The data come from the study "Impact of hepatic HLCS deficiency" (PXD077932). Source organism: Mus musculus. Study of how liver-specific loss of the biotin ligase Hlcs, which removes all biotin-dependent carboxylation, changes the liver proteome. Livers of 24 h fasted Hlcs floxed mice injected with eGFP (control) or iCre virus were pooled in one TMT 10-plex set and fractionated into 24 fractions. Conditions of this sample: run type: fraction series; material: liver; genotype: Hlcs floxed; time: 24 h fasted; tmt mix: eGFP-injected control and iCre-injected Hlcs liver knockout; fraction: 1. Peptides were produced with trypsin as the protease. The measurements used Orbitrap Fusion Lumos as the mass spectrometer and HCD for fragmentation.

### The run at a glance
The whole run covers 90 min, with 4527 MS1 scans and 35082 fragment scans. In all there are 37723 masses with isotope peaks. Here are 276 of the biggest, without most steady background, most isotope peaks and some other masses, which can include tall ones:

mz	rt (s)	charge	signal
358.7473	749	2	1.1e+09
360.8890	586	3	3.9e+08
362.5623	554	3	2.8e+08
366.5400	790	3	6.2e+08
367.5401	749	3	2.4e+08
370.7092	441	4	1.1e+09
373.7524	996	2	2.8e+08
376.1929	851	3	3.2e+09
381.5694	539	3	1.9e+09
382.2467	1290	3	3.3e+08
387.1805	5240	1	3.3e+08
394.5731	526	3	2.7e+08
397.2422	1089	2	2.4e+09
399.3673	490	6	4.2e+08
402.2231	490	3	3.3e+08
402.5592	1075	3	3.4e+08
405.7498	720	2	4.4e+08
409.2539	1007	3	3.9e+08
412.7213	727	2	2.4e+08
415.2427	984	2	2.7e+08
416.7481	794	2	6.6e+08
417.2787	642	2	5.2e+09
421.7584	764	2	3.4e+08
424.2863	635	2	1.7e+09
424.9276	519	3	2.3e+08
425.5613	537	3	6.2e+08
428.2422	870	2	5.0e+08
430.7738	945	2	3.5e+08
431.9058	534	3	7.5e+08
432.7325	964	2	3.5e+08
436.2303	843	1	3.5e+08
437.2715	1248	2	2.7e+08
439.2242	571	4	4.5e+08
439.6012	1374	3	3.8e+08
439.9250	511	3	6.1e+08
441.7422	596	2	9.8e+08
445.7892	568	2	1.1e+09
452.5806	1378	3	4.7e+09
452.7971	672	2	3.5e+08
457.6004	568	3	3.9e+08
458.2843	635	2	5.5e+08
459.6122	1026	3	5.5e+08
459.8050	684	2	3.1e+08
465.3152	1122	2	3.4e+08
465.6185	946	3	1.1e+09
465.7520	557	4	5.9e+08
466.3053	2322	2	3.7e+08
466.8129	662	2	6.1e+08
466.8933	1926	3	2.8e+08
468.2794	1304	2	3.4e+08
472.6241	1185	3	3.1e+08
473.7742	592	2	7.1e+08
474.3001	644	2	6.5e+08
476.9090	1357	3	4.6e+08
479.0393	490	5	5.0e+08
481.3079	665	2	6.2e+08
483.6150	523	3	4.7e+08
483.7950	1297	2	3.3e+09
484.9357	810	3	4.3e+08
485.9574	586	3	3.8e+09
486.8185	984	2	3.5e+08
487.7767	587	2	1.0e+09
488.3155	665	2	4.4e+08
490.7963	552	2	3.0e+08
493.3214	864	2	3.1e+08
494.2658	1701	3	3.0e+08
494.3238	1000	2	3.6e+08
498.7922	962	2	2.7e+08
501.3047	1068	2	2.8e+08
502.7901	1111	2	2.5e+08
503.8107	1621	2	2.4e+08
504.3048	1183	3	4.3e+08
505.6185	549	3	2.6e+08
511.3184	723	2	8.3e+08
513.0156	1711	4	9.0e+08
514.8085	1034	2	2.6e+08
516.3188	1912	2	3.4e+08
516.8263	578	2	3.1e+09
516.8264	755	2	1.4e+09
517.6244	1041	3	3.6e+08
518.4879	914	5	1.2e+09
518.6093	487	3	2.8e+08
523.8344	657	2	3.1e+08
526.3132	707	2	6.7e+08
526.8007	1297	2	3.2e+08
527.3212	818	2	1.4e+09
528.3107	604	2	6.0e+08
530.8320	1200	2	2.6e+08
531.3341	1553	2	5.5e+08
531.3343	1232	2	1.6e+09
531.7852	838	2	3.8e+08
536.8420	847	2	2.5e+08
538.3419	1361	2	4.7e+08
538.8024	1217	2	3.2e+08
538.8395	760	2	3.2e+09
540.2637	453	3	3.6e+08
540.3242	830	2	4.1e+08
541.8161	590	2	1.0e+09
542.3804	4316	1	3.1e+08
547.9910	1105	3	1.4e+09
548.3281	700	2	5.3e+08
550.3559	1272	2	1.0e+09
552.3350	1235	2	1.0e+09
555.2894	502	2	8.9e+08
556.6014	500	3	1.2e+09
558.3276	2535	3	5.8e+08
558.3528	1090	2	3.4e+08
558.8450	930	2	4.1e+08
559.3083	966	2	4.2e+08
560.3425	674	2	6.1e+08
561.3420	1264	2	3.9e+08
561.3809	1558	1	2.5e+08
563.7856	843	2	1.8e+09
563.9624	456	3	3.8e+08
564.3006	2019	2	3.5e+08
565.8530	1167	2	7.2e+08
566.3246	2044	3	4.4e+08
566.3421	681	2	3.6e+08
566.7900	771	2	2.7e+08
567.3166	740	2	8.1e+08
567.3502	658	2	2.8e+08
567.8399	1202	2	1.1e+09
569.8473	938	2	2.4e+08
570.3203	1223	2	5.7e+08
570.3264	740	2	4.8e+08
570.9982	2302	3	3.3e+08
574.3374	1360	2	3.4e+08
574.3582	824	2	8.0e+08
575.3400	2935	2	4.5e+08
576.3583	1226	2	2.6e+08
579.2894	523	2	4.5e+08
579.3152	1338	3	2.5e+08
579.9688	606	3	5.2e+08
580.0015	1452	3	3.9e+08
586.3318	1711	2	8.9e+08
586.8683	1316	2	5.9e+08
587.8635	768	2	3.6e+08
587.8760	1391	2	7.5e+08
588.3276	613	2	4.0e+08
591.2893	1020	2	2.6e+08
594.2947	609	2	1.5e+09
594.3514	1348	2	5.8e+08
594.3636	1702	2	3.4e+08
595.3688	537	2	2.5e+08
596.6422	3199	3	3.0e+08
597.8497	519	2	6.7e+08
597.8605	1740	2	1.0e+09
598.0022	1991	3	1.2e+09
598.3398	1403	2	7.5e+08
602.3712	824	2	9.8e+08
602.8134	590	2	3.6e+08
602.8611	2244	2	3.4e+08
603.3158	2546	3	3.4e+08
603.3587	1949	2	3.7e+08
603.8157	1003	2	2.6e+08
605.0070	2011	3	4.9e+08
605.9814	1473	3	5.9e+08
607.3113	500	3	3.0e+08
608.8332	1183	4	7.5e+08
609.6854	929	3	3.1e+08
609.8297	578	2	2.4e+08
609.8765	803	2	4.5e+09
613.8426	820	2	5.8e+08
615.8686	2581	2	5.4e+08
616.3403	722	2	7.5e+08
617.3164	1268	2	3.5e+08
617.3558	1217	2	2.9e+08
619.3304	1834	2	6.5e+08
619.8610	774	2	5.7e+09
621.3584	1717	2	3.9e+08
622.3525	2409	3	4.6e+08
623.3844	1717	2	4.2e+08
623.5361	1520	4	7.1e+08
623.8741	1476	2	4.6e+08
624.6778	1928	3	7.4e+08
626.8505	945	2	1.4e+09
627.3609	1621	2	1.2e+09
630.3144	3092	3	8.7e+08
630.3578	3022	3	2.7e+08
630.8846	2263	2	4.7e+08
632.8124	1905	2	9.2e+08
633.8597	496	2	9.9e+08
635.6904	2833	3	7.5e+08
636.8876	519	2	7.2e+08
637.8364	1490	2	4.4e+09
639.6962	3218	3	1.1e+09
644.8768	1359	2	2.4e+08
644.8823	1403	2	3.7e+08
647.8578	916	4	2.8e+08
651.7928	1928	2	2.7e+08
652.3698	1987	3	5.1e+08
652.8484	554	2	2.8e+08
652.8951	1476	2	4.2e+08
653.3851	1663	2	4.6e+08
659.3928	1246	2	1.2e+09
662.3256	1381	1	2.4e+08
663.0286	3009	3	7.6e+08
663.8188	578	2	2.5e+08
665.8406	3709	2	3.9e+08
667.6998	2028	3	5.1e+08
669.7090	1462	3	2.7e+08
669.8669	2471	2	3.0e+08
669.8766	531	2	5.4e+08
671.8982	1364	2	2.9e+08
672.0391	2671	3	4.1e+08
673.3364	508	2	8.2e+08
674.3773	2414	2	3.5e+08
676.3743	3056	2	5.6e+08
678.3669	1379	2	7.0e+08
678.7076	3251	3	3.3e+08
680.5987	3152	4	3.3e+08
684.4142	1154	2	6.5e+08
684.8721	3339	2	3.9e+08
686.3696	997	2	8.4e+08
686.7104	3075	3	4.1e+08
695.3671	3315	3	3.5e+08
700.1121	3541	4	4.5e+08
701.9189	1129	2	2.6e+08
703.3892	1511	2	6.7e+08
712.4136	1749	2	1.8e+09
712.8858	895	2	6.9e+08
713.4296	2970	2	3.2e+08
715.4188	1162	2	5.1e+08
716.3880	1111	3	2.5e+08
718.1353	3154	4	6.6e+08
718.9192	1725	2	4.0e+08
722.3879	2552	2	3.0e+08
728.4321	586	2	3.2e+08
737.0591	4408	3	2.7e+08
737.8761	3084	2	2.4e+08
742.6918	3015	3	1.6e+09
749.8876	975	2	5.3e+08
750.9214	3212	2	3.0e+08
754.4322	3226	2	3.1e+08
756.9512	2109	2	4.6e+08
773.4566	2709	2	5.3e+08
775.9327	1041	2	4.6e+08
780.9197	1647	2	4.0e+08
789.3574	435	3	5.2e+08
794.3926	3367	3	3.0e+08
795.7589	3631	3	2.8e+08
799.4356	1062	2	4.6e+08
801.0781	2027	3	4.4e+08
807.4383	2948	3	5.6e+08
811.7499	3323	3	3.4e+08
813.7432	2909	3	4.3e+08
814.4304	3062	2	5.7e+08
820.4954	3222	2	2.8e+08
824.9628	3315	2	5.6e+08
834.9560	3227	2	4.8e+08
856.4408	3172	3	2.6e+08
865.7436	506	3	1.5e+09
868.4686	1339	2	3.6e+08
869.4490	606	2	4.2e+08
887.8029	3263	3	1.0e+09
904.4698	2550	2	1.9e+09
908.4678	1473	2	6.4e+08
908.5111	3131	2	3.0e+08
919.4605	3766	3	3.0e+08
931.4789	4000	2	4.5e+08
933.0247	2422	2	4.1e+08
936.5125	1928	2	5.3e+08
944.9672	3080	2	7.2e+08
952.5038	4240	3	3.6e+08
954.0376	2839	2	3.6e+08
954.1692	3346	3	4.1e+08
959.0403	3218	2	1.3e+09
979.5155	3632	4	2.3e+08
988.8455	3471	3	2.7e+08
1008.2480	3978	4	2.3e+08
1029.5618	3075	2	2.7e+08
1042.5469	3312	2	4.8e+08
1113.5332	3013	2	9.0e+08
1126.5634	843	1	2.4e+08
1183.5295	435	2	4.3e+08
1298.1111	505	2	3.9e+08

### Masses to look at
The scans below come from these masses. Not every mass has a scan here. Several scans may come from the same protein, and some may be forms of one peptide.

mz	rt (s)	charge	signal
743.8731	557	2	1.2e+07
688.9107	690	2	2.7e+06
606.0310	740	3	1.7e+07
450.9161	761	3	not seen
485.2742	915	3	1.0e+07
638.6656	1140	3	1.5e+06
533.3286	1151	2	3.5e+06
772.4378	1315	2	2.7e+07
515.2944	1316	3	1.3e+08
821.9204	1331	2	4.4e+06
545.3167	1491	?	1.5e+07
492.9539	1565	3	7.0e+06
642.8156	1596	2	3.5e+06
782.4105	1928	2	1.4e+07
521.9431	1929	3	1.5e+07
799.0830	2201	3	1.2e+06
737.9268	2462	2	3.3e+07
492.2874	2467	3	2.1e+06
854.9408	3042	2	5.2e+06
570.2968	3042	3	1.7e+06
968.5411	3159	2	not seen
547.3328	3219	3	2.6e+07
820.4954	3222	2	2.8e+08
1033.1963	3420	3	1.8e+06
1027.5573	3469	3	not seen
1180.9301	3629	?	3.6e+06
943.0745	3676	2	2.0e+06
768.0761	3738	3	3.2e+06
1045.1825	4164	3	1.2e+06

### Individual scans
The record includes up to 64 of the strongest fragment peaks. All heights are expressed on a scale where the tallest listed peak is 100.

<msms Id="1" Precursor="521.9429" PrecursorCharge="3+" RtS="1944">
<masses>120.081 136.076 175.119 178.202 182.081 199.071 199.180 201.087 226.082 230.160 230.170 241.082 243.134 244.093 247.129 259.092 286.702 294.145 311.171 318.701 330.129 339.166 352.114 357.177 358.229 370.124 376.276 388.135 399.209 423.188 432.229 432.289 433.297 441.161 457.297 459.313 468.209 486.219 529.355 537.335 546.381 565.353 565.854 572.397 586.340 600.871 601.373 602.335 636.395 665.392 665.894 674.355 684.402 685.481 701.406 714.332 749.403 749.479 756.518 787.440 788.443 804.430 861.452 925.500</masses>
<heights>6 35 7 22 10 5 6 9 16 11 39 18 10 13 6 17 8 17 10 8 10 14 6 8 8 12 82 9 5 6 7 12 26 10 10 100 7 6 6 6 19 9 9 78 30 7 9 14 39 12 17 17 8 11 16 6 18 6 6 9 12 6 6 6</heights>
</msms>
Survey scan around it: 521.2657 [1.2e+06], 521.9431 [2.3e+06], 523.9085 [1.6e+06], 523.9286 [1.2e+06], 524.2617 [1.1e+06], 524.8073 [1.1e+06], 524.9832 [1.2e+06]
Ranking:
  ENLEEEAIIM(+15.99)K(+229.16), 99%
From: NADH dehydrogenase [ubiquinone] 1 alpha subcomplex subunit 13 (Ndufa13, Q9ERS2)
Ion assignments: b2-H2O+ = 226.082, cleaved tag = 230.170, b2+ = 244.093, y3-CH4SO++ = 286.702, y3++ = 318.701, b3-H2O+ = 339.166, b3+ = 357.177, y1+ = 376.276, y2-CH4SO+ = 459.313, b4-H2O+ = 468.209, b4+ = 486.219, y3-CH4SO+ = 572.397, y3+ = 636.395, y4-CH4SO+ = 685.481, y4+ = 749.479, y5-CH4SO+ = 756.518

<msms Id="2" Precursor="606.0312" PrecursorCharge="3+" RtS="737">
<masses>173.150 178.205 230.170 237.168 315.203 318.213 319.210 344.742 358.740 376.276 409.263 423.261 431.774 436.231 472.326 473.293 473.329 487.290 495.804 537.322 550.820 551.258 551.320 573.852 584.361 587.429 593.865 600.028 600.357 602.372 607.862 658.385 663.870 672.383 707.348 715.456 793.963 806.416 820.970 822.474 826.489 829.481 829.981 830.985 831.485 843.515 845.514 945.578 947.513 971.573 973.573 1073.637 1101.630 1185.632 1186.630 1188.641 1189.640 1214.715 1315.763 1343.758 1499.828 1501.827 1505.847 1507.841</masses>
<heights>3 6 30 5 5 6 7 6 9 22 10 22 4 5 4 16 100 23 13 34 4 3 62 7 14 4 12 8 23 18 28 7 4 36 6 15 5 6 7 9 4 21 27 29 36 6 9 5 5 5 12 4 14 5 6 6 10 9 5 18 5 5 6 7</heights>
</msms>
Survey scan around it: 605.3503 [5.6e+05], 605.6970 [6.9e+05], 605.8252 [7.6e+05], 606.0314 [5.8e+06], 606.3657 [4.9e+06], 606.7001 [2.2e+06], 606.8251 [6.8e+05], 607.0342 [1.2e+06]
Ranking:
  (+229.16)-K(+229.16)EEQQLEPK(+229.16), 99%
From: Stromal membrane-associated protein 1 (Smap1, Q91VZ6)
Ion assignments: cleaved tag = 230.170, y2++ = 237.168, b2++ = 358.740, y1+ = 376.276, b3++ = 423.261, y2+ = 473.329, b4++ = 487.290, b5++ = 551.320, y3-H2O+ = 584.361, b1+ = 587.429, precursor-H2O+++ = 600.028, precursor-NH3+++ = 600.357, y3+ = 602.372, b6++ = 607.862, b7-NH3++ = 663.870, b7++ = 672.383, y4+ = 715.456, y5-NH3+ = 826.489, y5+ = 843.515, b3+ = 845.514, a4+ = 945.578, y6+ = 971.573, b4+ = 973.573, a5+ = 1073.637, b5+ = 1101.630, b6+ = 1214.715, a7+ = 1315.763, b7+ = 1343.758

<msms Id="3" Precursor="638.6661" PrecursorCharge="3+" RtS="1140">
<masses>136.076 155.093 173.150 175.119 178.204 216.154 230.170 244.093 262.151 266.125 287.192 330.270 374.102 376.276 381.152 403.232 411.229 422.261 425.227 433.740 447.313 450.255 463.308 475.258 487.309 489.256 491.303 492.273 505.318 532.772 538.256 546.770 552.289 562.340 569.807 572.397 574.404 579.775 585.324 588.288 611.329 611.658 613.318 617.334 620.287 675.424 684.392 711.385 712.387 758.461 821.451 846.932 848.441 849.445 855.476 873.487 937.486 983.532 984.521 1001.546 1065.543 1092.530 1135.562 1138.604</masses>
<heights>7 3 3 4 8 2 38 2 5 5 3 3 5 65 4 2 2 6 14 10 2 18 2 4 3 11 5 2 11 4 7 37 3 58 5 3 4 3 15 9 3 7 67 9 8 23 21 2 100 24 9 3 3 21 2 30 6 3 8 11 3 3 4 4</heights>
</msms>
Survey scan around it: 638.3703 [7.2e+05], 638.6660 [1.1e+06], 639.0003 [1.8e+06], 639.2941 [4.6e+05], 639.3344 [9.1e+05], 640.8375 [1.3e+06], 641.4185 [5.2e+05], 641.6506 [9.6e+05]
Ranking:
  (+229.16)-GYYVHQDM(+15.99)LGEK(+229.16), 99%
From: Protein arginine methyltransferase NDUFAF7, mitochondrial (Ndufaf7, Q9CWG8)
Ion assignments: imm Y = 136.076, cleaved tag = 230.170, internal-QD = 244.093, internal-HQ = 266.125, b1+ = 287.192, y1+ = 376.276, internal-HQD = 381.152, a2+ = 422.261, b5++ = 425.227, b2+ = 450.255, y2-H2O+ = 487.309, b6++ = 489.256, y2+ = 505.318, b7-NH3++ = 538.256, b7++ = 546.770, y3+ = 562.340, a3+ = 585.324, b3+ = 613.318, precursor-CH4SO+++ = 617.334, b8++ = 620.287, y4+ = 675.424, a4+ = 684.392, b4+ = 712.387, y5-CH4SO+ = 758.461, a5+ = 821.451, b5+ = 849.445, y6-CH4SO+ = 873.487, y6+ = 937.486, y7-CH4SO+ = 1001.546, y7+ = 1065.543, b7+ = 1092.530, y8-CH4SO+ = 1138.604

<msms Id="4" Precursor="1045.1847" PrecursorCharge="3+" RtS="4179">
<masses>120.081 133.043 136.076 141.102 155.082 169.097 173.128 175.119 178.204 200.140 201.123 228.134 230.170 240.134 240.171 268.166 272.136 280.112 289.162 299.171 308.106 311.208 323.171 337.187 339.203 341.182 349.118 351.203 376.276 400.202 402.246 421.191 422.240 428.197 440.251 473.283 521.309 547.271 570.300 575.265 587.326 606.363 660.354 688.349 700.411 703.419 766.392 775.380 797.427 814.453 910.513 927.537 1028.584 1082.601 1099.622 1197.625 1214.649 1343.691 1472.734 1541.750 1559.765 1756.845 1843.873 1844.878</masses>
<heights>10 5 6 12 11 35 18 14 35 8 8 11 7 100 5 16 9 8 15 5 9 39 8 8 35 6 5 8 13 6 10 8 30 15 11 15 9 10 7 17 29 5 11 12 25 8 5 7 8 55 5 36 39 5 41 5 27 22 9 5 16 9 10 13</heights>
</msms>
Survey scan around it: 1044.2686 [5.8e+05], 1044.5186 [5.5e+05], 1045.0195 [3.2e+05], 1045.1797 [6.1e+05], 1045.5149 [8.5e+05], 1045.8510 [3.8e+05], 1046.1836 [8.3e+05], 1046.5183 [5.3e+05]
Ranking: no confident match

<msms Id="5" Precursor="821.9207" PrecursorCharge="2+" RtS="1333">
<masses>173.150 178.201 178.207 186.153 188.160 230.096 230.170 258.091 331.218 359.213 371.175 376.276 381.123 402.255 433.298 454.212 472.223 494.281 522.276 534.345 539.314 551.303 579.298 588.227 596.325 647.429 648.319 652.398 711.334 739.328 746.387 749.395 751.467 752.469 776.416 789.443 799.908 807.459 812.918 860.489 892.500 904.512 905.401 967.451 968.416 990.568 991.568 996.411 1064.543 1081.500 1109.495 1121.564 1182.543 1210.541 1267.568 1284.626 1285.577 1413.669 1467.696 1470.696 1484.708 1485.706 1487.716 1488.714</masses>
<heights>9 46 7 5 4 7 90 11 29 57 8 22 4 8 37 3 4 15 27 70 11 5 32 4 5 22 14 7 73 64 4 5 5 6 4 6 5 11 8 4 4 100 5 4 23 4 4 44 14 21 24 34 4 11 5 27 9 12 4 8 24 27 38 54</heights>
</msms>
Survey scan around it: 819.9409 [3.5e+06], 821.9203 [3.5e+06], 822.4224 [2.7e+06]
Ranking:
  (+229.16)-EYGC(+57.02)PC(+57.02)ITGK(+229.16), 99%
From: Elongation factor G, mitochondrial (Gfm1, Q8K0D5)
Ion assignments: internal-C(+57.02)P-CO = 230.096, cleaved tag = 230.170, internal-C(+57.02)P = 258.091, a1+ = 331.218, b1+ = 359.213, internal-PC(+57.02)I = 371.175, y1+ = 376.276, internal-YGC(+57.02) = 381.123, y2+ = 433.298, internal-PC(+57.02)IT = 472.223, a2+ = 494.281, b2+ = 522.276, y3+ = 534.345, a3+ = 551.303, b3+ = 579.298, y4+ = 647.429, a4+ = 711.334, b4+ = 739.328, y5-H2O+ = 789.443, y5+ = 807.459, precursor-H2O++ = 812.918, y6+ = 904.512, a6+ = 968.416, b6+ = 996.411, y7+ = 1064.543, a7+ = 1081.500, b7+ = 1109.495, y8+ = 1121.564, a8+ = 1182.543, b8+ = 1210.541, b9+ = 1267.568, y9+ = 1284.626

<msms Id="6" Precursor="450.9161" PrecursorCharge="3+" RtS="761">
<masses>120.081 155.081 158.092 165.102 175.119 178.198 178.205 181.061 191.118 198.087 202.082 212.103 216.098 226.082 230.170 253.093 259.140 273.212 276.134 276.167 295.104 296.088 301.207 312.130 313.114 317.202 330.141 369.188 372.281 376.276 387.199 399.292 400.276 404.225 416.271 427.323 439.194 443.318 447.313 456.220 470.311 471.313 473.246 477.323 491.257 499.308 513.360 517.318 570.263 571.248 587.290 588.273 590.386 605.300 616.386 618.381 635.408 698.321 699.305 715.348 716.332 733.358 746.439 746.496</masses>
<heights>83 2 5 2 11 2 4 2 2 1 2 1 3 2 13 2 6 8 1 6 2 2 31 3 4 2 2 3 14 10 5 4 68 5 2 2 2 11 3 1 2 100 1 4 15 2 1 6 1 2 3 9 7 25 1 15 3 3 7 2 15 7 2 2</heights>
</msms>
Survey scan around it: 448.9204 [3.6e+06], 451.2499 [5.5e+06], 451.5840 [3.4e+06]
Ranking:
  (+229.16)-AVAFQNSQTR, 99%
From: Cytochrome b-c1 complex subunit 2, mitochondrial (Uqcrc2, Q9DB77)
Ion assignments: imm F = 120.081, y1-NH3+ = 158.092, y1+ = 175.119, internal-SQ-H2O = 198.087, internal-NS = 202.082, internal-SQ = 216.098, cleaved tag = 230.170, y2-NH3+ = 259.140, a1+ = 273.212, internal-FQ = 276.134, y2+ = 276.167, b1+ = 301.207, internal-QNS-H2O = 312.130, internal-QNS = 330.141, a2+ = 372.281, y3-NH3+ = 387.199, b2+ = 400.276, y3+ = 404.225, a3+ = 443.318, b3+ = 471.313, y4-H2O+ = 473.246, y4+ = 491.257, y5-H2O+ = 587.290, y5-NH3+ = 588.273, a4+ = 590.386, y5+ = 605.300, b4+ = 618.381, y6-H2O+ = 715.348, y6-NH3+ = 716.332, y6+ = 733.358, b5+ = 746.439

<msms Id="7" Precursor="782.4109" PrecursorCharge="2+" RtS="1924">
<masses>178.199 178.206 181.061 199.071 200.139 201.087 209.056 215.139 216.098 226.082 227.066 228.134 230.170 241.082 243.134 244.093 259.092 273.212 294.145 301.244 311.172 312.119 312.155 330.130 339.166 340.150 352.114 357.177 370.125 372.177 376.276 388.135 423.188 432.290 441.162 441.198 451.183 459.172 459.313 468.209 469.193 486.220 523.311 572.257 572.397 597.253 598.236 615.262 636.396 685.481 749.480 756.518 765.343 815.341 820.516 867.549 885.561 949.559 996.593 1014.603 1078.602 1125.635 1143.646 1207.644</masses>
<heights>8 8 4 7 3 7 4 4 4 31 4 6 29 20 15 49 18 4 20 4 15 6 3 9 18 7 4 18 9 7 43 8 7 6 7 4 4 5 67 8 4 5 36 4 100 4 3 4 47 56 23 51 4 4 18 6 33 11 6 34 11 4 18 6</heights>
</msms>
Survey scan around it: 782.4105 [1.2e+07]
The same neutral mass as scan 1, at another charge and at about the same time. The peaks in common include scan 1's b2+, b3+, b4+, y1+, y3+ and y4+.
Ranking:
  ENLEEEAIIM(+15.99)K(+229.16), 99%
From: NADH dehydrogenase [ubiquinone] 1 alpha subcomplex subunit 13 (Ndufa13, Q9ERS2)
Ion assignments: a2+ = 216.098, b2-H2O+ = 226.082, b2-NH3+ = 227.066, cleaved tag = 230.170, b2+ = 244.093, internal-EEA-H2O = 312.119, internal-EEA = 330.130, b3-H2O+ = 339.166, b3-NH3+ = 340.150, b3+ = 357.177, internal-EEE-H2O = 370.125, internal-LEE = 372.177, y1+ = 376.276, internal-EEE = 388.135, internal-EEEA = 459.172, y2-CH4SO+ = 459.313, b4-H2O+ = 468.209, b4-NH3+ = 469.193, b4+ = 486.220, y2+ = 523.311, y3-CH4SO+ = 572.397, b5-H2O+ = 597.253, b5-NH3+ = 598.236, b5+ = 615.262, y3+ = 636.396, y4-CH4SO+ = 685.481, y4+ = 749.480, y5-CH4SO+ = 756.518, b7+ = 815.341, y5+ = 820.516, y6-CH4SO+ = 885.561, y6+ = 949.559, y7-CH4SO+ = 1014.603, y7+ = 1078.602, y8-CH4SO+ = 1143.646, y8+ = 1207.644

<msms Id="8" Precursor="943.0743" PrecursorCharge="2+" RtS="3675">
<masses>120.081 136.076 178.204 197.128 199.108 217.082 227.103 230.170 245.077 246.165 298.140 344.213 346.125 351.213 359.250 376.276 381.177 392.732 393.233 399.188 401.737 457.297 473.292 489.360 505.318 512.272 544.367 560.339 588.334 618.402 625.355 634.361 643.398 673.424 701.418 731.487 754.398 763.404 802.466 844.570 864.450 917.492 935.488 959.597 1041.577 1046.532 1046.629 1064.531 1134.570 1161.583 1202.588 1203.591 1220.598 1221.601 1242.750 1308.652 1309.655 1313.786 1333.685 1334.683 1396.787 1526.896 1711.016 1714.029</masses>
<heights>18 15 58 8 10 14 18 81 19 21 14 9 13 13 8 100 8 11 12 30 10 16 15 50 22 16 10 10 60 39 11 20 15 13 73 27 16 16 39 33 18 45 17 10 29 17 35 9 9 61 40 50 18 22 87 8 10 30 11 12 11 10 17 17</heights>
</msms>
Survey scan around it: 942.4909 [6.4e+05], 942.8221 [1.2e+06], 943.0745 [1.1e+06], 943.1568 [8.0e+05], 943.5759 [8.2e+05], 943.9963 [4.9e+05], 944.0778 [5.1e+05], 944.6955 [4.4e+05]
Ranking: unassigned

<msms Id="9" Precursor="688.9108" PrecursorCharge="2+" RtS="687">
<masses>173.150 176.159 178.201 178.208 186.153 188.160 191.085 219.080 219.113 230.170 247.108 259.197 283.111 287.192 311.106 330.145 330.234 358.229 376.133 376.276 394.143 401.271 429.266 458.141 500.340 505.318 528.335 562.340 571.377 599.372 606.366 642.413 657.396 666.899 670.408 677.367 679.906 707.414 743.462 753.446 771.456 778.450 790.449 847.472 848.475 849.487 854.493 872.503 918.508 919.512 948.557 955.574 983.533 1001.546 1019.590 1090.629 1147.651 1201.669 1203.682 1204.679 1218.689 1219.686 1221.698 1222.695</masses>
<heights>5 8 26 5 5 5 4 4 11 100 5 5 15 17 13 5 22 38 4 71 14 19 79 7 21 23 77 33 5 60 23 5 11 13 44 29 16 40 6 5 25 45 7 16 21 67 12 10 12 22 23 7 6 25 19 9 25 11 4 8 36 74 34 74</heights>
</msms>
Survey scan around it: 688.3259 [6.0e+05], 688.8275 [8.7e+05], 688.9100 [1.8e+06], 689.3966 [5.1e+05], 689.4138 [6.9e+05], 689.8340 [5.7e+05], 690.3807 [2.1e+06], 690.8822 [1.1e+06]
Ranking:
  (+229.16)-GAAVAATTEK(+229.16), 99%
From: Ferrochelatase, mitochondrial (Fech, P22315)
Ion assignments: cleaved tag = 230.170, a1+ = 259.197, b1+ = 287.192, a2+ = 330.234, b2+ = 358.229, y1+ = 376.276, a3+ = 401.271, b3+ = 429.266, a4+ = 500.340, y2+ = 505.318, b4+ = 528.335, a5+ = 571.377, b5+ = 599.372, y3+ = 606.366, a6+ = 642.413, b6+ = 670.408, precursor-H2O++ = 679.906, y4+ = 707.414, a7+ = 743.462, b7-H2O+ = 753.446, b7+ = 771.456, y5+ = 778.450, y6+ = 849.487, b8-H2O+ = 854.493, b8+ = 872.503, y7+ = 948.557, b9-H2O+ = 983.533, b9+ = 1001.546, y8+ = 1019.590, y9+ = 1090.629

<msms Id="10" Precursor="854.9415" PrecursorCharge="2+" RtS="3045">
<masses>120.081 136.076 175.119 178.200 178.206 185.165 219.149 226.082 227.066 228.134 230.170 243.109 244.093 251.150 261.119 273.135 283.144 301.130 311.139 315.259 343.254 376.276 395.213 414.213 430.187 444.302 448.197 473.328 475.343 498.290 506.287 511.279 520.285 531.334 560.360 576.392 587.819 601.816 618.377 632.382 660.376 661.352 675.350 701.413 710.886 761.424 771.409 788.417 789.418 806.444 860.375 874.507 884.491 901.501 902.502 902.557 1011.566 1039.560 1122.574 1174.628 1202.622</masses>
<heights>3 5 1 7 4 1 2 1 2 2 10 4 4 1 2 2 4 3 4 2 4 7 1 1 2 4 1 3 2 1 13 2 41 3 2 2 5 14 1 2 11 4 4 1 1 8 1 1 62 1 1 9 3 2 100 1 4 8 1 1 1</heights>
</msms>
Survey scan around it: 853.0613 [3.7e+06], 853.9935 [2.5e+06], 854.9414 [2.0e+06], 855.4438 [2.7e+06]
Ranking:
  (+229.16)-ITSEELHYFVQN, 99%
From: Cytochrome b-c1 complex subunit 2, mitochondrial (Uqcrc2, Q9DB77)
Ion assignments: imm F = 120.081, imm Y = 136.076, internal-VQ = 228.134, cleaved tag = 230.170, y2-H2O+ = 243.109, y2-NH3+ = 244.093, internal-LH = 251.150, y2+ = 261.119, internal-HY-CO = 273.135, internal-YF-CO = 283.144, internal-HY = 301.130, internal-YF = 311.139, a1+ = 315.259, b1+ = 343.254, internal-LHY = 414.213, b2+ = 444.302, internal-HYF = 448.197, b7-H2O++ = 511.279, b7++ = 520.285, b3+ = 531.334, b8++ = 601.816, a4+ = 632.382, b4+ = 660.376, b9++ = 675.350, a5+ = 761.424, b5-H2O+ = 771.409, b5+ = 789.418, a6+ = 874.507, b6-H2O+ = 884.491, b6+ = 902.502, a7+ = 1011.566, b7+ = 1039.560, a8+ = 1174.628, b8+ = 1202.622

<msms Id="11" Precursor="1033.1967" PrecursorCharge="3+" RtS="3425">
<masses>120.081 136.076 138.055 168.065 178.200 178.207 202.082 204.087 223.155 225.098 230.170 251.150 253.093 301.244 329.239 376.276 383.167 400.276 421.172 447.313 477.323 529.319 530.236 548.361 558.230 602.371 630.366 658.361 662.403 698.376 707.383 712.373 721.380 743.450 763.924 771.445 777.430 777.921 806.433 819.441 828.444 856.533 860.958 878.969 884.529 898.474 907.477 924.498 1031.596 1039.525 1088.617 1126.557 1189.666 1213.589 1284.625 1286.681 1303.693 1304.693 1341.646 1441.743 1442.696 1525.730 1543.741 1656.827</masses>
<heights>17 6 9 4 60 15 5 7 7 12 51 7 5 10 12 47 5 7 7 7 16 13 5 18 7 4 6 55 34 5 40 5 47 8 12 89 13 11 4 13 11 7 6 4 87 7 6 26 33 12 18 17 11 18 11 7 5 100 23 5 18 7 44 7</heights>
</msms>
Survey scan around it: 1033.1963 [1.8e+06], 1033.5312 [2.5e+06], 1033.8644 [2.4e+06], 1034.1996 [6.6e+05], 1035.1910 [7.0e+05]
Ranking:
  (+229.16)-VAEELIFGTDHITTGASSDFDNATK(+229.16), 99%
From: ATP-dependent zinc metalloprotease YME1L1 (Yme1l1, O88967)
Ion assignments: imm F = 120.081, internal-HI-CO = 223.155, internal-DH-CO = 225.098, cleaved tag = 230.170, internal-HI = 251.150, internal-DH = 253.093, a1+ = 301.244, b1+ = 329.239, y1+ = 376.276, b2+ = 400.276, internal-FGTD = 421.172, y2+ = 477.323, b3+ = 529.319, y3+ = 548.361, a4+ = 630.366, b4+ = 658.361, y4+ = 662.403, b11-H2O++ = 712.373, b11++ = 721.380, a5+ = 743.450, b5+ = 771.445, y5+ = 777.430, b12++ = 777.921, b13-H2O++ = 819.441, b13++ = 828.444, a6+ = 856.533, b14++ = 878.969, b6+ = 884.529, b15-H2O++ = 898.474, b15++ = 907.477, y6+ = 924.498, b7+ = 1031.596, y7+ = 1039.525, b8+ = 1088.617, y8+ = 1126.557, b9+ = 1189.666, y9+ = 1213.589, y10+ = 1284.625, b10-H2O+ = 1286.681, b10+ = 1304.693, y11+ = 1341.646, b11+ = 1441.743, y12+ = 1442.696, y13-H2O+ = 1525.730, y13+ = 1543.741, y14+ = 1656.827

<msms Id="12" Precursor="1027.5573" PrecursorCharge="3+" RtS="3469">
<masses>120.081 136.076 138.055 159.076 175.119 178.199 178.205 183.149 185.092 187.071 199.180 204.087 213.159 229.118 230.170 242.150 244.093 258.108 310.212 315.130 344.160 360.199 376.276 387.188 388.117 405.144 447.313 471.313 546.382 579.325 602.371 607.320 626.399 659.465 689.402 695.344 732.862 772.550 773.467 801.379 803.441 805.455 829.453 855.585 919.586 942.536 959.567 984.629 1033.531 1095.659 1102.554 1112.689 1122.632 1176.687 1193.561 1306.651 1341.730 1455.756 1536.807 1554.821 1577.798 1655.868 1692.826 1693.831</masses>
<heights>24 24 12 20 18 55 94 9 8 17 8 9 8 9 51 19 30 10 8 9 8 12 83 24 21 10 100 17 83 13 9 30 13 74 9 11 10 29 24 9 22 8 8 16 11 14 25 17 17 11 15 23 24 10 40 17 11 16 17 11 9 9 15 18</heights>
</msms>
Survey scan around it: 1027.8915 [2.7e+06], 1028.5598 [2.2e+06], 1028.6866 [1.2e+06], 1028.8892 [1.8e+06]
Ranking:
  LQVEHPVTEC(+57.02)ITGLDLVQEM(+15.99)ILVAK(+229.16), 99%
From: Propionyl-CoA carboxylase alpha chain, mitochondrial (Pcca, Q91ZA3)
Ion assignments: internal-TG = 159.076, internal-LV = 213.159, internal-VE = 229.118, cleaved tag = 230.170, b2+ = 242.150, internal-QE = 258.108, y1+ = 376.276, internal-TGLD = 387.188, internal-QEM(+15.99) = 405.144, y2+ = 447.313, y3+ = 546.382, a5+ = 579.325, b5+ = 607.320, y4+ = 659.465, b12-H2O++ = 695.344, b13++ = 732.862, y5+ = 772.550, b7+ = 803.441, y6-CH4SO+ = 855.585, y6+ = 919.586, y7-CH4SO+ = 984.629, b9+ = 1033.531, y8-CH4SO+ = 1112.689, y8+ = 1176.687, b10+ = 1193.561, b11+ = 1306.651, b14+ = 1577.798, b15+ = 1692.826, b15+ 13C = 1693.831

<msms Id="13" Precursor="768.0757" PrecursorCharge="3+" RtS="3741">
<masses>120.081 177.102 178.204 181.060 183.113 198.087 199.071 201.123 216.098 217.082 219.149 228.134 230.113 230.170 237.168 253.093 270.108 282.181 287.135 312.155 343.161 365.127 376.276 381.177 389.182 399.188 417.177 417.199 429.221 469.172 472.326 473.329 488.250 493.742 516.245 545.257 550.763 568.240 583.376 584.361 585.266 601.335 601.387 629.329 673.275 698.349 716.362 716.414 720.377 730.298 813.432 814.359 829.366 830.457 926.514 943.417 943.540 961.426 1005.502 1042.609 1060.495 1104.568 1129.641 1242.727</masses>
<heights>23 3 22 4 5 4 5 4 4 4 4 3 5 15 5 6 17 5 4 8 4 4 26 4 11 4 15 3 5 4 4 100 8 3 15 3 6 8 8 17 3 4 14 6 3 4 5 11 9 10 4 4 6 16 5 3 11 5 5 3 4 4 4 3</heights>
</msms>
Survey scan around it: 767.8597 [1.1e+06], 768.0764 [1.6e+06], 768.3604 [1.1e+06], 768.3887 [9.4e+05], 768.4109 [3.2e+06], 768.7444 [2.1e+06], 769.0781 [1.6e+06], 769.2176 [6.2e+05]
Ranking:
  ESLSQPGDFVLSVLNDQPK(+229.16), 99%
From: Tyrosine-protein phosphatase non-receptor type 6 (Ptpn6, P29351)
Ion assignments: imm F = 120.081, internal-SL-H2O = 183.113, internal-SQ-H2O = 198.087, b2-H2O+ = 199.071, internal-SL = 201.123, internal-SQ = 216.098, b2+ = 217.082, internal-LN = 228.134, cleaved tag = 230.170, y2++ = 237.168, internal-PGD = 270.108, b3-H2O+ = 312.155, internal-LND = 343.161, y1+ = 376.276, b4-H2O+ = 399.188, internal-PGDF = 417.177, b4+ = 417.199, y2+ = 473.329, internal-PGDFV = 516.245, b5+ = 545.257, y3-H2O+ = 583.376, y3-NH3+ = 584.361, y3+ = 601.387, internal-PGDFVL = 629.329, y4+ = 716.414, y5-NH3+ = 813.432, b8+ = 814.359, y5+ = 830.457, y6-NH3+ = 926.514, b9-H2O+ = 943.417, y6+ = 943.540, b9+ = 961.426, y7+ = 1042.609, b10+ = 1060.495, y8+ = 1129.641, y9+ = 1242.727

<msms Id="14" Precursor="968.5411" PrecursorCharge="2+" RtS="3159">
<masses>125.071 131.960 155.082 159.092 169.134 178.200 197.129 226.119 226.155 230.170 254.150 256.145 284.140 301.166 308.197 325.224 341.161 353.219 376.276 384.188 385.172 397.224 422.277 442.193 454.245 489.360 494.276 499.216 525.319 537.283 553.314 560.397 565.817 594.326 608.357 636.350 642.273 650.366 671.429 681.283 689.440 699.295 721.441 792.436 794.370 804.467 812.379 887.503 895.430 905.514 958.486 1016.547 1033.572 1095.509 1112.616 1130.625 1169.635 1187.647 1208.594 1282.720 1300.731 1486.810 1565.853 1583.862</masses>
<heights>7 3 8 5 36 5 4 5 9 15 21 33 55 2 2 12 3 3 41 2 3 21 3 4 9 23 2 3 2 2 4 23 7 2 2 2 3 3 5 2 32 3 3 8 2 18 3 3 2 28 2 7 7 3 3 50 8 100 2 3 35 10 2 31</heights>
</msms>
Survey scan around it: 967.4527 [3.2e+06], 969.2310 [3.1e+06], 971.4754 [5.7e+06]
Ranking:
  VGPVPWLGPQTDEAIK(+229.16), 99%
From: Ferrochelatase, mitochondrial (Fech, P22315)
Ion assignments: internal-GP = 155.082, imm W = 159.092, internal-PV-CO = 169.134, internal-PV = 197.129, internal-PQ = 226.119, a3+ = 226.155, cleaved tag = 230.170, b3+ = 254.150, internal-PW-CO = 256.145, internal-PW = 284.140, a4+ = 325.224, b4+ = 353.219, y1+ = 376.276, internal-GPQT = 384.188, internal-PWL = 397.224, internal-PQTD = 442.193, internal-PWLG = 454.245, y2+ = 489.360, y3+ = 560.397, y8++ = 565.817, y9++ = 594.326, a6+ = 608.357, b6+ = 636.350, internal-PQTDEA = 642.273, internal-PVPWLG = 650.366, y4-H2O+ = 671.429, y4+ = 689.440, y12++ = 792.436, y5+ = 804.467, y6-H2O+ = 887.503, y6+ = 905.514, y7-NH3+ = 1016.547, y7+ = 1033.572, y8-H2O+ = 1112.616, y8+ = 1130.625, y9-H2O+ = 1169.635, y9+ = 1187.647, y10-H2O+ = 1282.720, y10+ = 1300.731, y11+ = 1486.810, y12-H2O+ = 1565.853, y12+ = 1583.862

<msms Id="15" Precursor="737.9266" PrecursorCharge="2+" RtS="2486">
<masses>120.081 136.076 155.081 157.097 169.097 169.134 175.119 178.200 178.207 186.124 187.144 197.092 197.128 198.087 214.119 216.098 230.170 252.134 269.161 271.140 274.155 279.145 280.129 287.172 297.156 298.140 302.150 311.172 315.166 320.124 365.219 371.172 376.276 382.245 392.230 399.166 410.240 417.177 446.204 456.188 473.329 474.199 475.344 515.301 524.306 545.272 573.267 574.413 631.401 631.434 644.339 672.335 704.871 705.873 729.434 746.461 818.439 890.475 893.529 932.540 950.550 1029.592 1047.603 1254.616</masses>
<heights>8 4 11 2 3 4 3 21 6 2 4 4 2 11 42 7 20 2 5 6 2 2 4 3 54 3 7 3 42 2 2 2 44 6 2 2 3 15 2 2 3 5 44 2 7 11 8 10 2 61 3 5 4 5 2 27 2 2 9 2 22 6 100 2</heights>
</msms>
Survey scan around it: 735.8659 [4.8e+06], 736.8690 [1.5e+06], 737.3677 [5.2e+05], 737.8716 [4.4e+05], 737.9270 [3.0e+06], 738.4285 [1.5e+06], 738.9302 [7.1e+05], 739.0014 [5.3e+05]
Ranking:
  VNTIPGFDGVVK(+229.16), 99%
From: Propionyl-CoA carboxylase alpha chain, mitochondrial (Pcca, Q91ZA3)
Ion assignments: imm F = 120.081, internal-PG = 155.081, internal-GV = 157.097, a2+ = 186.124, b2-NH3+ = 197.092, internal-NT-H2O = 198.087, b2+ = 214.119, internal-NT = 216.098, cleaved tag = 230.170, a3+ = 287.172, b3-H2O+ = 297.156, b3-NH3+ = 298.140, internal-PGF = 302.150, b3+ = 315.166, internal-GFD = 320.124, y1+ = 376.276, b4-H2O+ = 410.240, internal-PGFD = 417.177, internal-PGFDG = 474.199, y2+ = 475.344, y8-H2O++ = 515.301, y8++ = 524.306, internal-PGFDGV = 573.267, y3+ = 574.413, y4+ = 631.434, y5-NH3+ = 729.434, y5+ = 746.461, y6+ = 893.529, y7-H2O+ = 932.540, y7+ = 950.550, y8-H2O+ = 1029.592, y8+ = 1047.603

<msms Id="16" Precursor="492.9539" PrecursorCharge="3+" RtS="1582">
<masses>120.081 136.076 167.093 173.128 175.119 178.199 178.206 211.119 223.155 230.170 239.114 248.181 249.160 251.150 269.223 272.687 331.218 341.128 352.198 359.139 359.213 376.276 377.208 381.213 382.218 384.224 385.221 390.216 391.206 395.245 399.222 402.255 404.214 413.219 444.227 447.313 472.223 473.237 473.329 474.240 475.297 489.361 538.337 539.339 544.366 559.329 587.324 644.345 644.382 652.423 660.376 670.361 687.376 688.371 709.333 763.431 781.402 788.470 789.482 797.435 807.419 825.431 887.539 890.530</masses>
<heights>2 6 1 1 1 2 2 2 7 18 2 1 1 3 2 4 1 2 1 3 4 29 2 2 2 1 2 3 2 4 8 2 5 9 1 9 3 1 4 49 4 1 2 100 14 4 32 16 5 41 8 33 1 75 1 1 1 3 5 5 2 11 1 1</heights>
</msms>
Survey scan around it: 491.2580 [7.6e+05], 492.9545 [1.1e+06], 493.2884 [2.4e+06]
Ranking:
  (+229.16)-EDITHIYK(+229.16), 99%
From: Protein-glutamine gamma-glutamyltransferase K (Tgm1, Q9JLF6)
Ion assignments: imm Y = 136.076, internal-TH-CO = 211.119, internal-HI-CO = 223.155, cleaved tag = 230.170, internal-TH = 239.114, internal-HI = 251.150, a1+ = 331.218, internal-ITH = 352.198, b1+ = 359.213, y1+ = 376.276, y4++ = 395.245, b5-H2O++ = 404.214, b5++ = 413.219, b2+ = 474.240, y2+ = 539.339, a3+ = 559.329, b3+ = 587.324, y3+ = 652.423, a4+ = 660.376, b4-H2O+ = 670.361, b4+ = 688.371, y4+ = 789.482, a5+ = 797.435, b5-H2O+ = 807.419, b5+ = 825.431, y5+ = 890.530

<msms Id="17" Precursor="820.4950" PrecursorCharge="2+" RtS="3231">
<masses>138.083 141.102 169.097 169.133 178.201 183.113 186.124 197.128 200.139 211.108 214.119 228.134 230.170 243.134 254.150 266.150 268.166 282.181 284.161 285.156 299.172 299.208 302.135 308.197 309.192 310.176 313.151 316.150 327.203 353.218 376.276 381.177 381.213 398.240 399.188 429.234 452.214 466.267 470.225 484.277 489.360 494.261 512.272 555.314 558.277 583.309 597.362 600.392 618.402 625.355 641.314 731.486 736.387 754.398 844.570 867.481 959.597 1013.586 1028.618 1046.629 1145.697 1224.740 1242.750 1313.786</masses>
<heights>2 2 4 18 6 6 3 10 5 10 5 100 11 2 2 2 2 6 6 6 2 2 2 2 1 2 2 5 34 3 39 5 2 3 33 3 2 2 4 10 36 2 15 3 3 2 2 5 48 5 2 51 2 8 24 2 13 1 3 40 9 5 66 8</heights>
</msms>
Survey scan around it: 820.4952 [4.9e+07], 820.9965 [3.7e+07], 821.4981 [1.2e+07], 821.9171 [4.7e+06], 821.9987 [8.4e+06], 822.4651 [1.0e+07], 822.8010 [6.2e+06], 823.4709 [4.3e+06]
Ranking:
  LNVAPVSDIIEIK(+229.16), 99%
From: Electron transfer flavoprotein subunit alpha, mitochondrial (Etfa, Q99LC5)
Ion assignments: internal-AP-CO = 141.102, internal-AP = 169.097, internal-PV-CO = 169.133, internal-NV-CO = 186.124, internal-PV = 197.128, a2+ = 200.139, b2-NH3+ = 211.108, internal-NV = 214.119, b2+ = 228.134, cleaved tag = 230.170, internal-IE = 243.134, internal-PVS-H2O = 266.150, internal-VAP = 268.166, internal-PVS = 284.161, internal-NVA = 285.156, a3+ = 299.208, internal-VSD = 302.135, b3-H2O+ = 309.192, b3-NH3+ = 310.176, internal-SDI = 316.150, b3+ = 327.203, y1+ = 376.276, b4-NH3+ = 381.213, b4+ = 398.240, internal-PVSD = 399.188, internal-SDII = 429.234, y2+ = 489.360, internal-PVSDI = 512.272, y3-H2O+ = 600.392, y3+ = 618.402, internal-PVSDII = 625.355, y4+ = 731.486, y5+ = 844.570, y6+ = 959.597, y7-H2O+ = 1028.618, y7+ = 1046.629, y8+ = 1145.697, y9-H2O+ = 1224.740, y9+ = 1242.750, y10+ = 1313.786

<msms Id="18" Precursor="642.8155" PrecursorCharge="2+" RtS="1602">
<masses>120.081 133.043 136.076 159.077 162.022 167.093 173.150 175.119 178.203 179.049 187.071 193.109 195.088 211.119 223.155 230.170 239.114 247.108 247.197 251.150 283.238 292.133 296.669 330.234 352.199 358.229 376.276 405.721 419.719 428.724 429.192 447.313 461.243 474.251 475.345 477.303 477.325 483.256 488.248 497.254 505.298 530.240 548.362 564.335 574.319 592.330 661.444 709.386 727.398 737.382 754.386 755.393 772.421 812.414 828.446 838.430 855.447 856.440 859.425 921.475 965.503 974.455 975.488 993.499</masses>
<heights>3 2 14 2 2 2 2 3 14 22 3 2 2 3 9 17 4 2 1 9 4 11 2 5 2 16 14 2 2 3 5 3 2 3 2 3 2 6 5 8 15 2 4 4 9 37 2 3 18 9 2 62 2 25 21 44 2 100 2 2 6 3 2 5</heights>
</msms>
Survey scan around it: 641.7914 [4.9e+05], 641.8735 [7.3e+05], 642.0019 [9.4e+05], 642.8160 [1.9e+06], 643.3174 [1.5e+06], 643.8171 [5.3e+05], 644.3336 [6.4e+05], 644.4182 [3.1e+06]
Ranking:
  (+229.16)-QFSYTHIC(+57.02), 99%
From: Electron transfer flavoprotein subunit alpha, mitochondrial (Etfa, Q99LC5)
Ion assignments: imm F = 120.081, imm C(cam) = 133.043, imm Y = 136.076, y1+ = 179.049, internal-TH-CO = 211.119, internal-HI-CO = 223.155, cleaved tag = 230.170, internal-TH = 239.114, internal-HI = 251.150, y2+ = 292.133, a1+ = 330.234, internal-THI = 352.199, b1+ = 358.229, y3+ = 429.192, a2+ = 477.303, b6-H2O++ = 488.248, b6++ = 497.254, b2+ = 505.298, y4+ = 530.240, a3+ = 564.335, b3-H2O+ = 574.319, b3+ = 592.330, a4+ = 727.398, b4-H2O+ = 737.382, b4+ = 755.393, a5+ = 828.446, b5-H2O+ = 838.430, b5+ = 856.440, a6+ = 965.503, b6-H2O+ = 975.488, b6+ = 993.499

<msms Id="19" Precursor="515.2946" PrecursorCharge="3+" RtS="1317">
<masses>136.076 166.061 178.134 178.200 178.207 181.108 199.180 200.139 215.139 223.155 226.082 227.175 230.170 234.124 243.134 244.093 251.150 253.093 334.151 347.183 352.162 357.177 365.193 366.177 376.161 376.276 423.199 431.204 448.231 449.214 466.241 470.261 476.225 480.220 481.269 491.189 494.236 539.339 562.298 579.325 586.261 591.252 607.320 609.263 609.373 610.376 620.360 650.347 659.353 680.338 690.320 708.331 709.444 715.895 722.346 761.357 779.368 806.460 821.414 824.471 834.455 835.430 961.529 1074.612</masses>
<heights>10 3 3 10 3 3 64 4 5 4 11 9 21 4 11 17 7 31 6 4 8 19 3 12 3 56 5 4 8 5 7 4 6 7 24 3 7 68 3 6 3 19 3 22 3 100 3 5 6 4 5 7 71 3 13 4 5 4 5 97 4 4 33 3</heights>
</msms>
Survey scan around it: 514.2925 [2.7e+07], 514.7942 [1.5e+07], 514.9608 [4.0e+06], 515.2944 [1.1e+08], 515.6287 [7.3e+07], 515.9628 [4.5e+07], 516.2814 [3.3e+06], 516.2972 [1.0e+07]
Ranking:
  IIENLHDVAYK(+229.16), 99%
From: Cytochrome b-c1 complex subunit 2, mitochondrial (Uqcrc2, Q9DB77)
Ion assignments: imm Y = 136.076, a2+ = 199.180, internal-IE-CO = 215.139, internal-LH-CO = 223.155, internal-EN-H2O = 226.082, b2+ = 227.175, cleaved tag = 230.170, internal-IE = 243.134, internal-EN = 244.093, internal-LH = 251.150, internal-HD = 253.093, internal-HDV = 352.162, internal-IEN = 357.177, internal-NLH = 365.193, internal-LHD = 366.177, y1+ = 376.276, internal-HDVA = 423.199, b4+ = 470.261, internal-NLHD = 480.220, y6++ = 481.269, internal-ENLH = 494.236, y2+ = 539.339, y3+ = 610.376, y9-H2O++ = 650.347, y9++ = 659.353, y4+ = 709.444, y10++ = 715.895, y5-H2O+ = 806.460, y5+ = 824.471, b7+ = 835.430, y6+ = 961.529, y7+ = 1074.612

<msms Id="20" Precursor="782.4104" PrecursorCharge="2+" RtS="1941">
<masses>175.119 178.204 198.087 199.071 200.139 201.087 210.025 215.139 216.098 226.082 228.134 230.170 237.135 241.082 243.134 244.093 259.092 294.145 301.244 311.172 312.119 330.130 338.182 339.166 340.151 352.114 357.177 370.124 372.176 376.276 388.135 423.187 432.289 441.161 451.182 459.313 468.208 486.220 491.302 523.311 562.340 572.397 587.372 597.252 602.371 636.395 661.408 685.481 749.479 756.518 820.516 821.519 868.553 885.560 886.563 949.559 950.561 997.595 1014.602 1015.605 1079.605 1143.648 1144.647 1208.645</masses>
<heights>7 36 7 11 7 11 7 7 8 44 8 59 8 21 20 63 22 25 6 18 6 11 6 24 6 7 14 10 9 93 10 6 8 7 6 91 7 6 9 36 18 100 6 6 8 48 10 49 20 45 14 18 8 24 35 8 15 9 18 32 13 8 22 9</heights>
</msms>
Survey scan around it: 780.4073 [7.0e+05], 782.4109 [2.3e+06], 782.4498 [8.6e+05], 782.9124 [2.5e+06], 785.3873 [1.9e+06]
Same neutral mass as scan 1, in a different charge state and at about the same time. Recurring here: scan 1's b2+, b3+, b4+, y1+, y3+ and y4+.
Ranking:
  ENLEEEAIIM(+15.99)K(+229.16), 99%
From: NADH dehydrogenase [ubiquinone] 1 alpha subcomplex subunit 13 (Ndufa13, Q9ERS2)
Ion assignments: a2+ = 216.098, b2-H2O+ = 226.082, cleaved tag = 230.170, b2+ = 244.093, internal-EEA-H2O = 312.119, internal-EEA = 330.130, b3-H2O+ = 339.166, b3-NH3+ = 340.151, b3+ = 357.177, internal-EEE-H2O = 370.124, internal-LEE = 372.176, y1+ = 376.276, internal-EEE = 388.135, y2-CH4SO+ = 459.313, b4-H2O+ = 468.208, b4+ = 486.220, y2+ = 523.311, y3-CH4SO+ = 572.397, b5-H2O+ = 597.252, y3+ = 636.395, y4-CH4SO+ = 685.481, y4+ = 749.479, y5-CH4SO+ = 756.518, y5+ = 820.516, y6-CH4SO+ = 885.560, y6+ = 949.559, y7-CH4SO+ = 1014.602, y8-CH4SO+ = 1143.648

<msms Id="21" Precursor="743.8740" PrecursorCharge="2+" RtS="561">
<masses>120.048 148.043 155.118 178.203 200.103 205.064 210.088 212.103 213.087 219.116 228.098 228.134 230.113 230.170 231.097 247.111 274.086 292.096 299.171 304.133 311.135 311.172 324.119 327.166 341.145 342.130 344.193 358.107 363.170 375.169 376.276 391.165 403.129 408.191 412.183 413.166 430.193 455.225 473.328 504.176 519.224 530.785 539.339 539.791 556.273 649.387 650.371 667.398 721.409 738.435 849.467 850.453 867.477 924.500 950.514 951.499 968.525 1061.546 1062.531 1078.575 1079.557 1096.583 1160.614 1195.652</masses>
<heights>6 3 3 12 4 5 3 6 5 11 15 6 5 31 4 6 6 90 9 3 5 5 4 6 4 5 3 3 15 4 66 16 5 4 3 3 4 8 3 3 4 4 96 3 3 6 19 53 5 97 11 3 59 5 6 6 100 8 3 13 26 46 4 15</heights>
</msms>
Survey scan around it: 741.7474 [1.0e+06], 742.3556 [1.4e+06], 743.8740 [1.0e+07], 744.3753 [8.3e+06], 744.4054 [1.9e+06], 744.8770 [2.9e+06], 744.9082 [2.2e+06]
Ranking:
  SGM(+15.99)VQTEAQYK(+229.16), 99%
From: Tyrosine-protein phosphatase non-receptor type 6 (Ptpn6, P29351)
Ion assignments: internal-AQ = 200.103, internal-GM(+15.99) = 205.064, internal-QT-H2O = 212.103, internal-TE-H2O = 213.087, internal-M(+15.99)V-CO = 219.116, b3-CH4SO+ = 228.098, internal-VQ = 228.134, internal-QT = 230.113, cleaved tag = 230.170, internal-TE = 231.097, internal-M(+15.99)V = 247.111, b3-H2O+ = 274.086, b3+ = 292.096, internal-GM(+15.99)V = 304.133, b4-CH4SO+ = 327.166, a4+ = 363.170, internal-M(+15.99)VQ = 375.169, y1+ = 376.276, b4+ = 391.165, internal-QTEA = 430.193, b5-CH4SO+ = 455.225, b5+ = 519.224, y2+ = 539.339, y7-H2O++ = 539.791, b6-CH4SO+ = 556.273, y3-H2O+ = 649.387, y3-NH3+ = 650.371, y3+ = 667.398, y4-NH3+ = 721.409, y4+ = 738.435, y5-H2O+ = 849.467, y5-NH3+ = 850.453, y5+ = 867.477, y6-H2O+ = 950.514, y6-NH3+ = 951.499, y6+ = 968.525, y7-H2O+ = 1078.575, y7-NH3+ = 1079.557, y7+ = 1096.583, y8+ = 1195.652

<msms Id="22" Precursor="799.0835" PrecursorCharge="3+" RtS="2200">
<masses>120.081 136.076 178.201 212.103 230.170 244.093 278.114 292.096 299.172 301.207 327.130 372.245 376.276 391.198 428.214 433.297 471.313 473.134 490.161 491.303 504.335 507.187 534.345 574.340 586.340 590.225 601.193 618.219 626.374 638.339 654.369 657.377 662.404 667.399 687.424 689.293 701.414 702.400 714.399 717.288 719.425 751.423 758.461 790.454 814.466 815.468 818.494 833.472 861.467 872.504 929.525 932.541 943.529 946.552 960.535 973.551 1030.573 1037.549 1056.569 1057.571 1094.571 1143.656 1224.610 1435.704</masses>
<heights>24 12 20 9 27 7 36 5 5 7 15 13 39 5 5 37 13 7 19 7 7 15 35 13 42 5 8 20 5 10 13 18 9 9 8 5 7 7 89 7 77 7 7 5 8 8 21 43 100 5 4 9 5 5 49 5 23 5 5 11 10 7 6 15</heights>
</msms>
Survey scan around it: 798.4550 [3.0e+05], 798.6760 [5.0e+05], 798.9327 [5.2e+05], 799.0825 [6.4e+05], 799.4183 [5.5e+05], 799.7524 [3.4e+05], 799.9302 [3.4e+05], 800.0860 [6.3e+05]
Ranking:
  (+229.16)-AAVDAGFVPNDM(+31.99)QVGQTGK(+229.16), 85%
  another sequence or form, 15%
From: Electron transfer flavoprotein subunit alpha, mitochondrial (Etfa, Q99LC5)
Ion assignments: imm F = 120.081, internal-PN = 212.103, cleaved tag = 230.170, internal-DAG = 244.093, internal-M(+31.99)Q = 292.096, b1+ = 301.207, internal-PND = 327.130, b2+ = 372.245, y1+ = 376.276, y2+ = 433.297, b3+ = 471.313, internal-PNDM(+31.99) = 490.161, y3+ = 534.345, b4+ = 586.340, internal-PNDM(+31.99)Q = 618.219, b5+ = 657.377, y4+ = 662.404, y5-H2O+ = 701.414, y5-NH3+ = 702.400, b6+ = 714.399, internal-PNDM(+31.99)QV = 717.288, y5+ = 719.425, y6+ = 818.494, a7+ = 833.472, b7+ = 861.467, y7-NH3+ = 929.525, a8+ = 932.541, y7+ = 946.552, b8+ = 960.535, y9+ = 1224.610, y11+ = 1435.704

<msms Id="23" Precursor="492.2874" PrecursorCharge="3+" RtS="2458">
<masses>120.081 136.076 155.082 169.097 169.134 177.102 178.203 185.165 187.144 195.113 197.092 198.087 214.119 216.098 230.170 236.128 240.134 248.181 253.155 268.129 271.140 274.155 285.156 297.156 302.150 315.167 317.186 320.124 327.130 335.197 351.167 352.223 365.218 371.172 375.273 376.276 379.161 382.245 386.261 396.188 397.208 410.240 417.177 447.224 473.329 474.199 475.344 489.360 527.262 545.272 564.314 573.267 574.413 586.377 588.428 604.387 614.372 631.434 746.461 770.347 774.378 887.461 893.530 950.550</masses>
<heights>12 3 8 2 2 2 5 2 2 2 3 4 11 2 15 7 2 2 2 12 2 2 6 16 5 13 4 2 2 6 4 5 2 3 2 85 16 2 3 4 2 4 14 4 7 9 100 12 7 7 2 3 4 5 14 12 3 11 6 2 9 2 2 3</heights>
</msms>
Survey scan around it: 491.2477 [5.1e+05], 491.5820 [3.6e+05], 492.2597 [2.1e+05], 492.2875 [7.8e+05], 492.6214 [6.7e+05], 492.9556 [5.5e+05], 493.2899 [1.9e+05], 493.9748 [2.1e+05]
The same neutral mass as scan 15, at another charge and at about the same time. The peaks in common include that scan's b3+, y1+, y2+, y3+, y4+, y5+, y6+ and y7+.
Ranking:
  VNTIPGFDGVVK(+229.16), 99%
From: Propionyl-CoA carboxylase alpha chain, mitochondrial (Pcca, Q91ZA3)
Ion assignments: imm F = 120.081, internal-PG = 155.082, b2-NH3+ = 197.092, internal-NT-H2O = 198.087, b2+ = 214.119, internal-NT = 216.098, cleaved tag = 230.170, b3-H2O+ = 297.156, internal-PGF = 302.150, b3+ = 315.167, internal-GFD = 320.124, y5-NH3++ = 365.218, y1+ = 376.276, b4-H2O+ = 410.240, internal-PGFD = 417.177, internal-PGFDG = 474.199, y2+ = 475.344, b6-H2O+ = 564.314, internal-PGFDGV = 573.267, y3+ = 574.413, y4+ = 631.434, y5+ = 746.461, y6+ = 893.530, y7+ = 950.550

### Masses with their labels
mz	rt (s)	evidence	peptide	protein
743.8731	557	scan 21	SGM(+15.99)VQTEAQYK(+229.16)	Ptpn6
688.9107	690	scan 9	(+229.16)-GAAVAATTEK(+229.16)	Fech
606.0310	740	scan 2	(+229.16)-K(+229.16)EEQQLEPK(+229.16)	Smap1
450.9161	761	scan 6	(+229.16)-AVAFQNSQTR	Uqcrc2
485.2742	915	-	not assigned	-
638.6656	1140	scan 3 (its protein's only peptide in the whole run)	(+229.16)-GYYVHQDM(+15.99)LGEK(+229.16)	Ndufaf7 (rests on one peptide)
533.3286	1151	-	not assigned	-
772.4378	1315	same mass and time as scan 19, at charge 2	IIENLHDVAYK(+229.16)	Uqcrc2
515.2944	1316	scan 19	IIENLHDVAYK(+229.16)	Uqcrc2
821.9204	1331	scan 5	(+229.16)-EYGC(+57.02)PC(+57.02)ITGK(+229.16)	Gfm1
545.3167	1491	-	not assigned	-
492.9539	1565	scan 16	(+229.16)-EDITHIYK(+229.16)	Tgm1
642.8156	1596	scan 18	(+229.16)-QFSYTHIC(+57.02)	Etfa
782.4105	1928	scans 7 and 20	ENLEEEAIIM(+15.99)K(+229.16)	Ndufa13
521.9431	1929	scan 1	ENLEEEAIIM(+15.99)K(+229.16)	Ndufa13
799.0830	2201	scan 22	(+229.16)-AAVDAGFVPNDM(+31.99)QVGQTGK(+229.16)	Etfa
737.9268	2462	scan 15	VNTIPGFDGVVK(+229.16)	Pcca
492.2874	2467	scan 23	VNTIPGFDGVVK(+229.16)	Pcca
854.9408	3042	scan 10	(+229.16)-ITSEELHYFVQN	Uqcrc2
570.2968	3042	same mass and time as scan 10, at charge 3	(+229.16)-ITSEELHYFVQN	Uqcrc2
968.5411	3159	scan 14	VGPVPWLGPQTDEAIK(+229.16)	Fech
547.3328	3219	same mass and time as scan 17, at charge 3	LNVAPVSDIIEIK(+229.16)	Etfa
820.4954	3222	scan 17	LNVAPVSDIIEIK(+229.16)	Etfa
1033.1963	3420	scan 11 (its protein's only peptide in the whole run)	(+229.16)-VAEELIFGTDHITTGASSDFDNATK(+229.16)	Yme1l1 (rests on one peptide)
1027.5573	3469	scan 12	LQVEHPVTEC(+57.02)ITGLDLVQEM(+15.99)ILVAK(+229.16)	Pcca
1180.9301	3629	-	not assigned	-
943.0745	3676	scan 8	not assigned	-
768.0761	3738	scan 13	ESLSQPGDFVLSVLNDQPK(+229.16)	Ptpn6
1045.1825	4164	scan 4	not assigned	-

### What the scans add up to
- Scans 6, 10 and 19: 3 peptides of Cytochrome b-c1 complex subunit 2, mitochondrial (Uqcrc2, Q9DB77). These scans cover residues 163-183 and 200-211 of its 453 residues.
- Scans 9 and 14: 2 peptides of Ferrochelatase, mitochondrial (Fech, P22315). These scans cover residues 39-48 and 304-319 of its 422 residues.
- Scans 12, 15 and 23: 2 peptides of Propionyl-CoA carboxylase alpha chain, mitochondrial (Pcca, Q91ZA3). These scans cover residues 185-196 and 350-374 of its 724 residues.
- Scans 13 and 21: 2 peptides of Tyrosine-protein phosphatase non-receptor type 6 (Ptpn6, P29351). These scans cover residues 137-155 and 496-506 of its 595 residues.
- Scans 17, 18 and 22: 3 peptides of Electron transfer flavoprotein subunit alpha, mitochondrial (Etfa, Q99LC5). These scans cover residues 102-109, 127-139 and 250-268 of its 333 residues.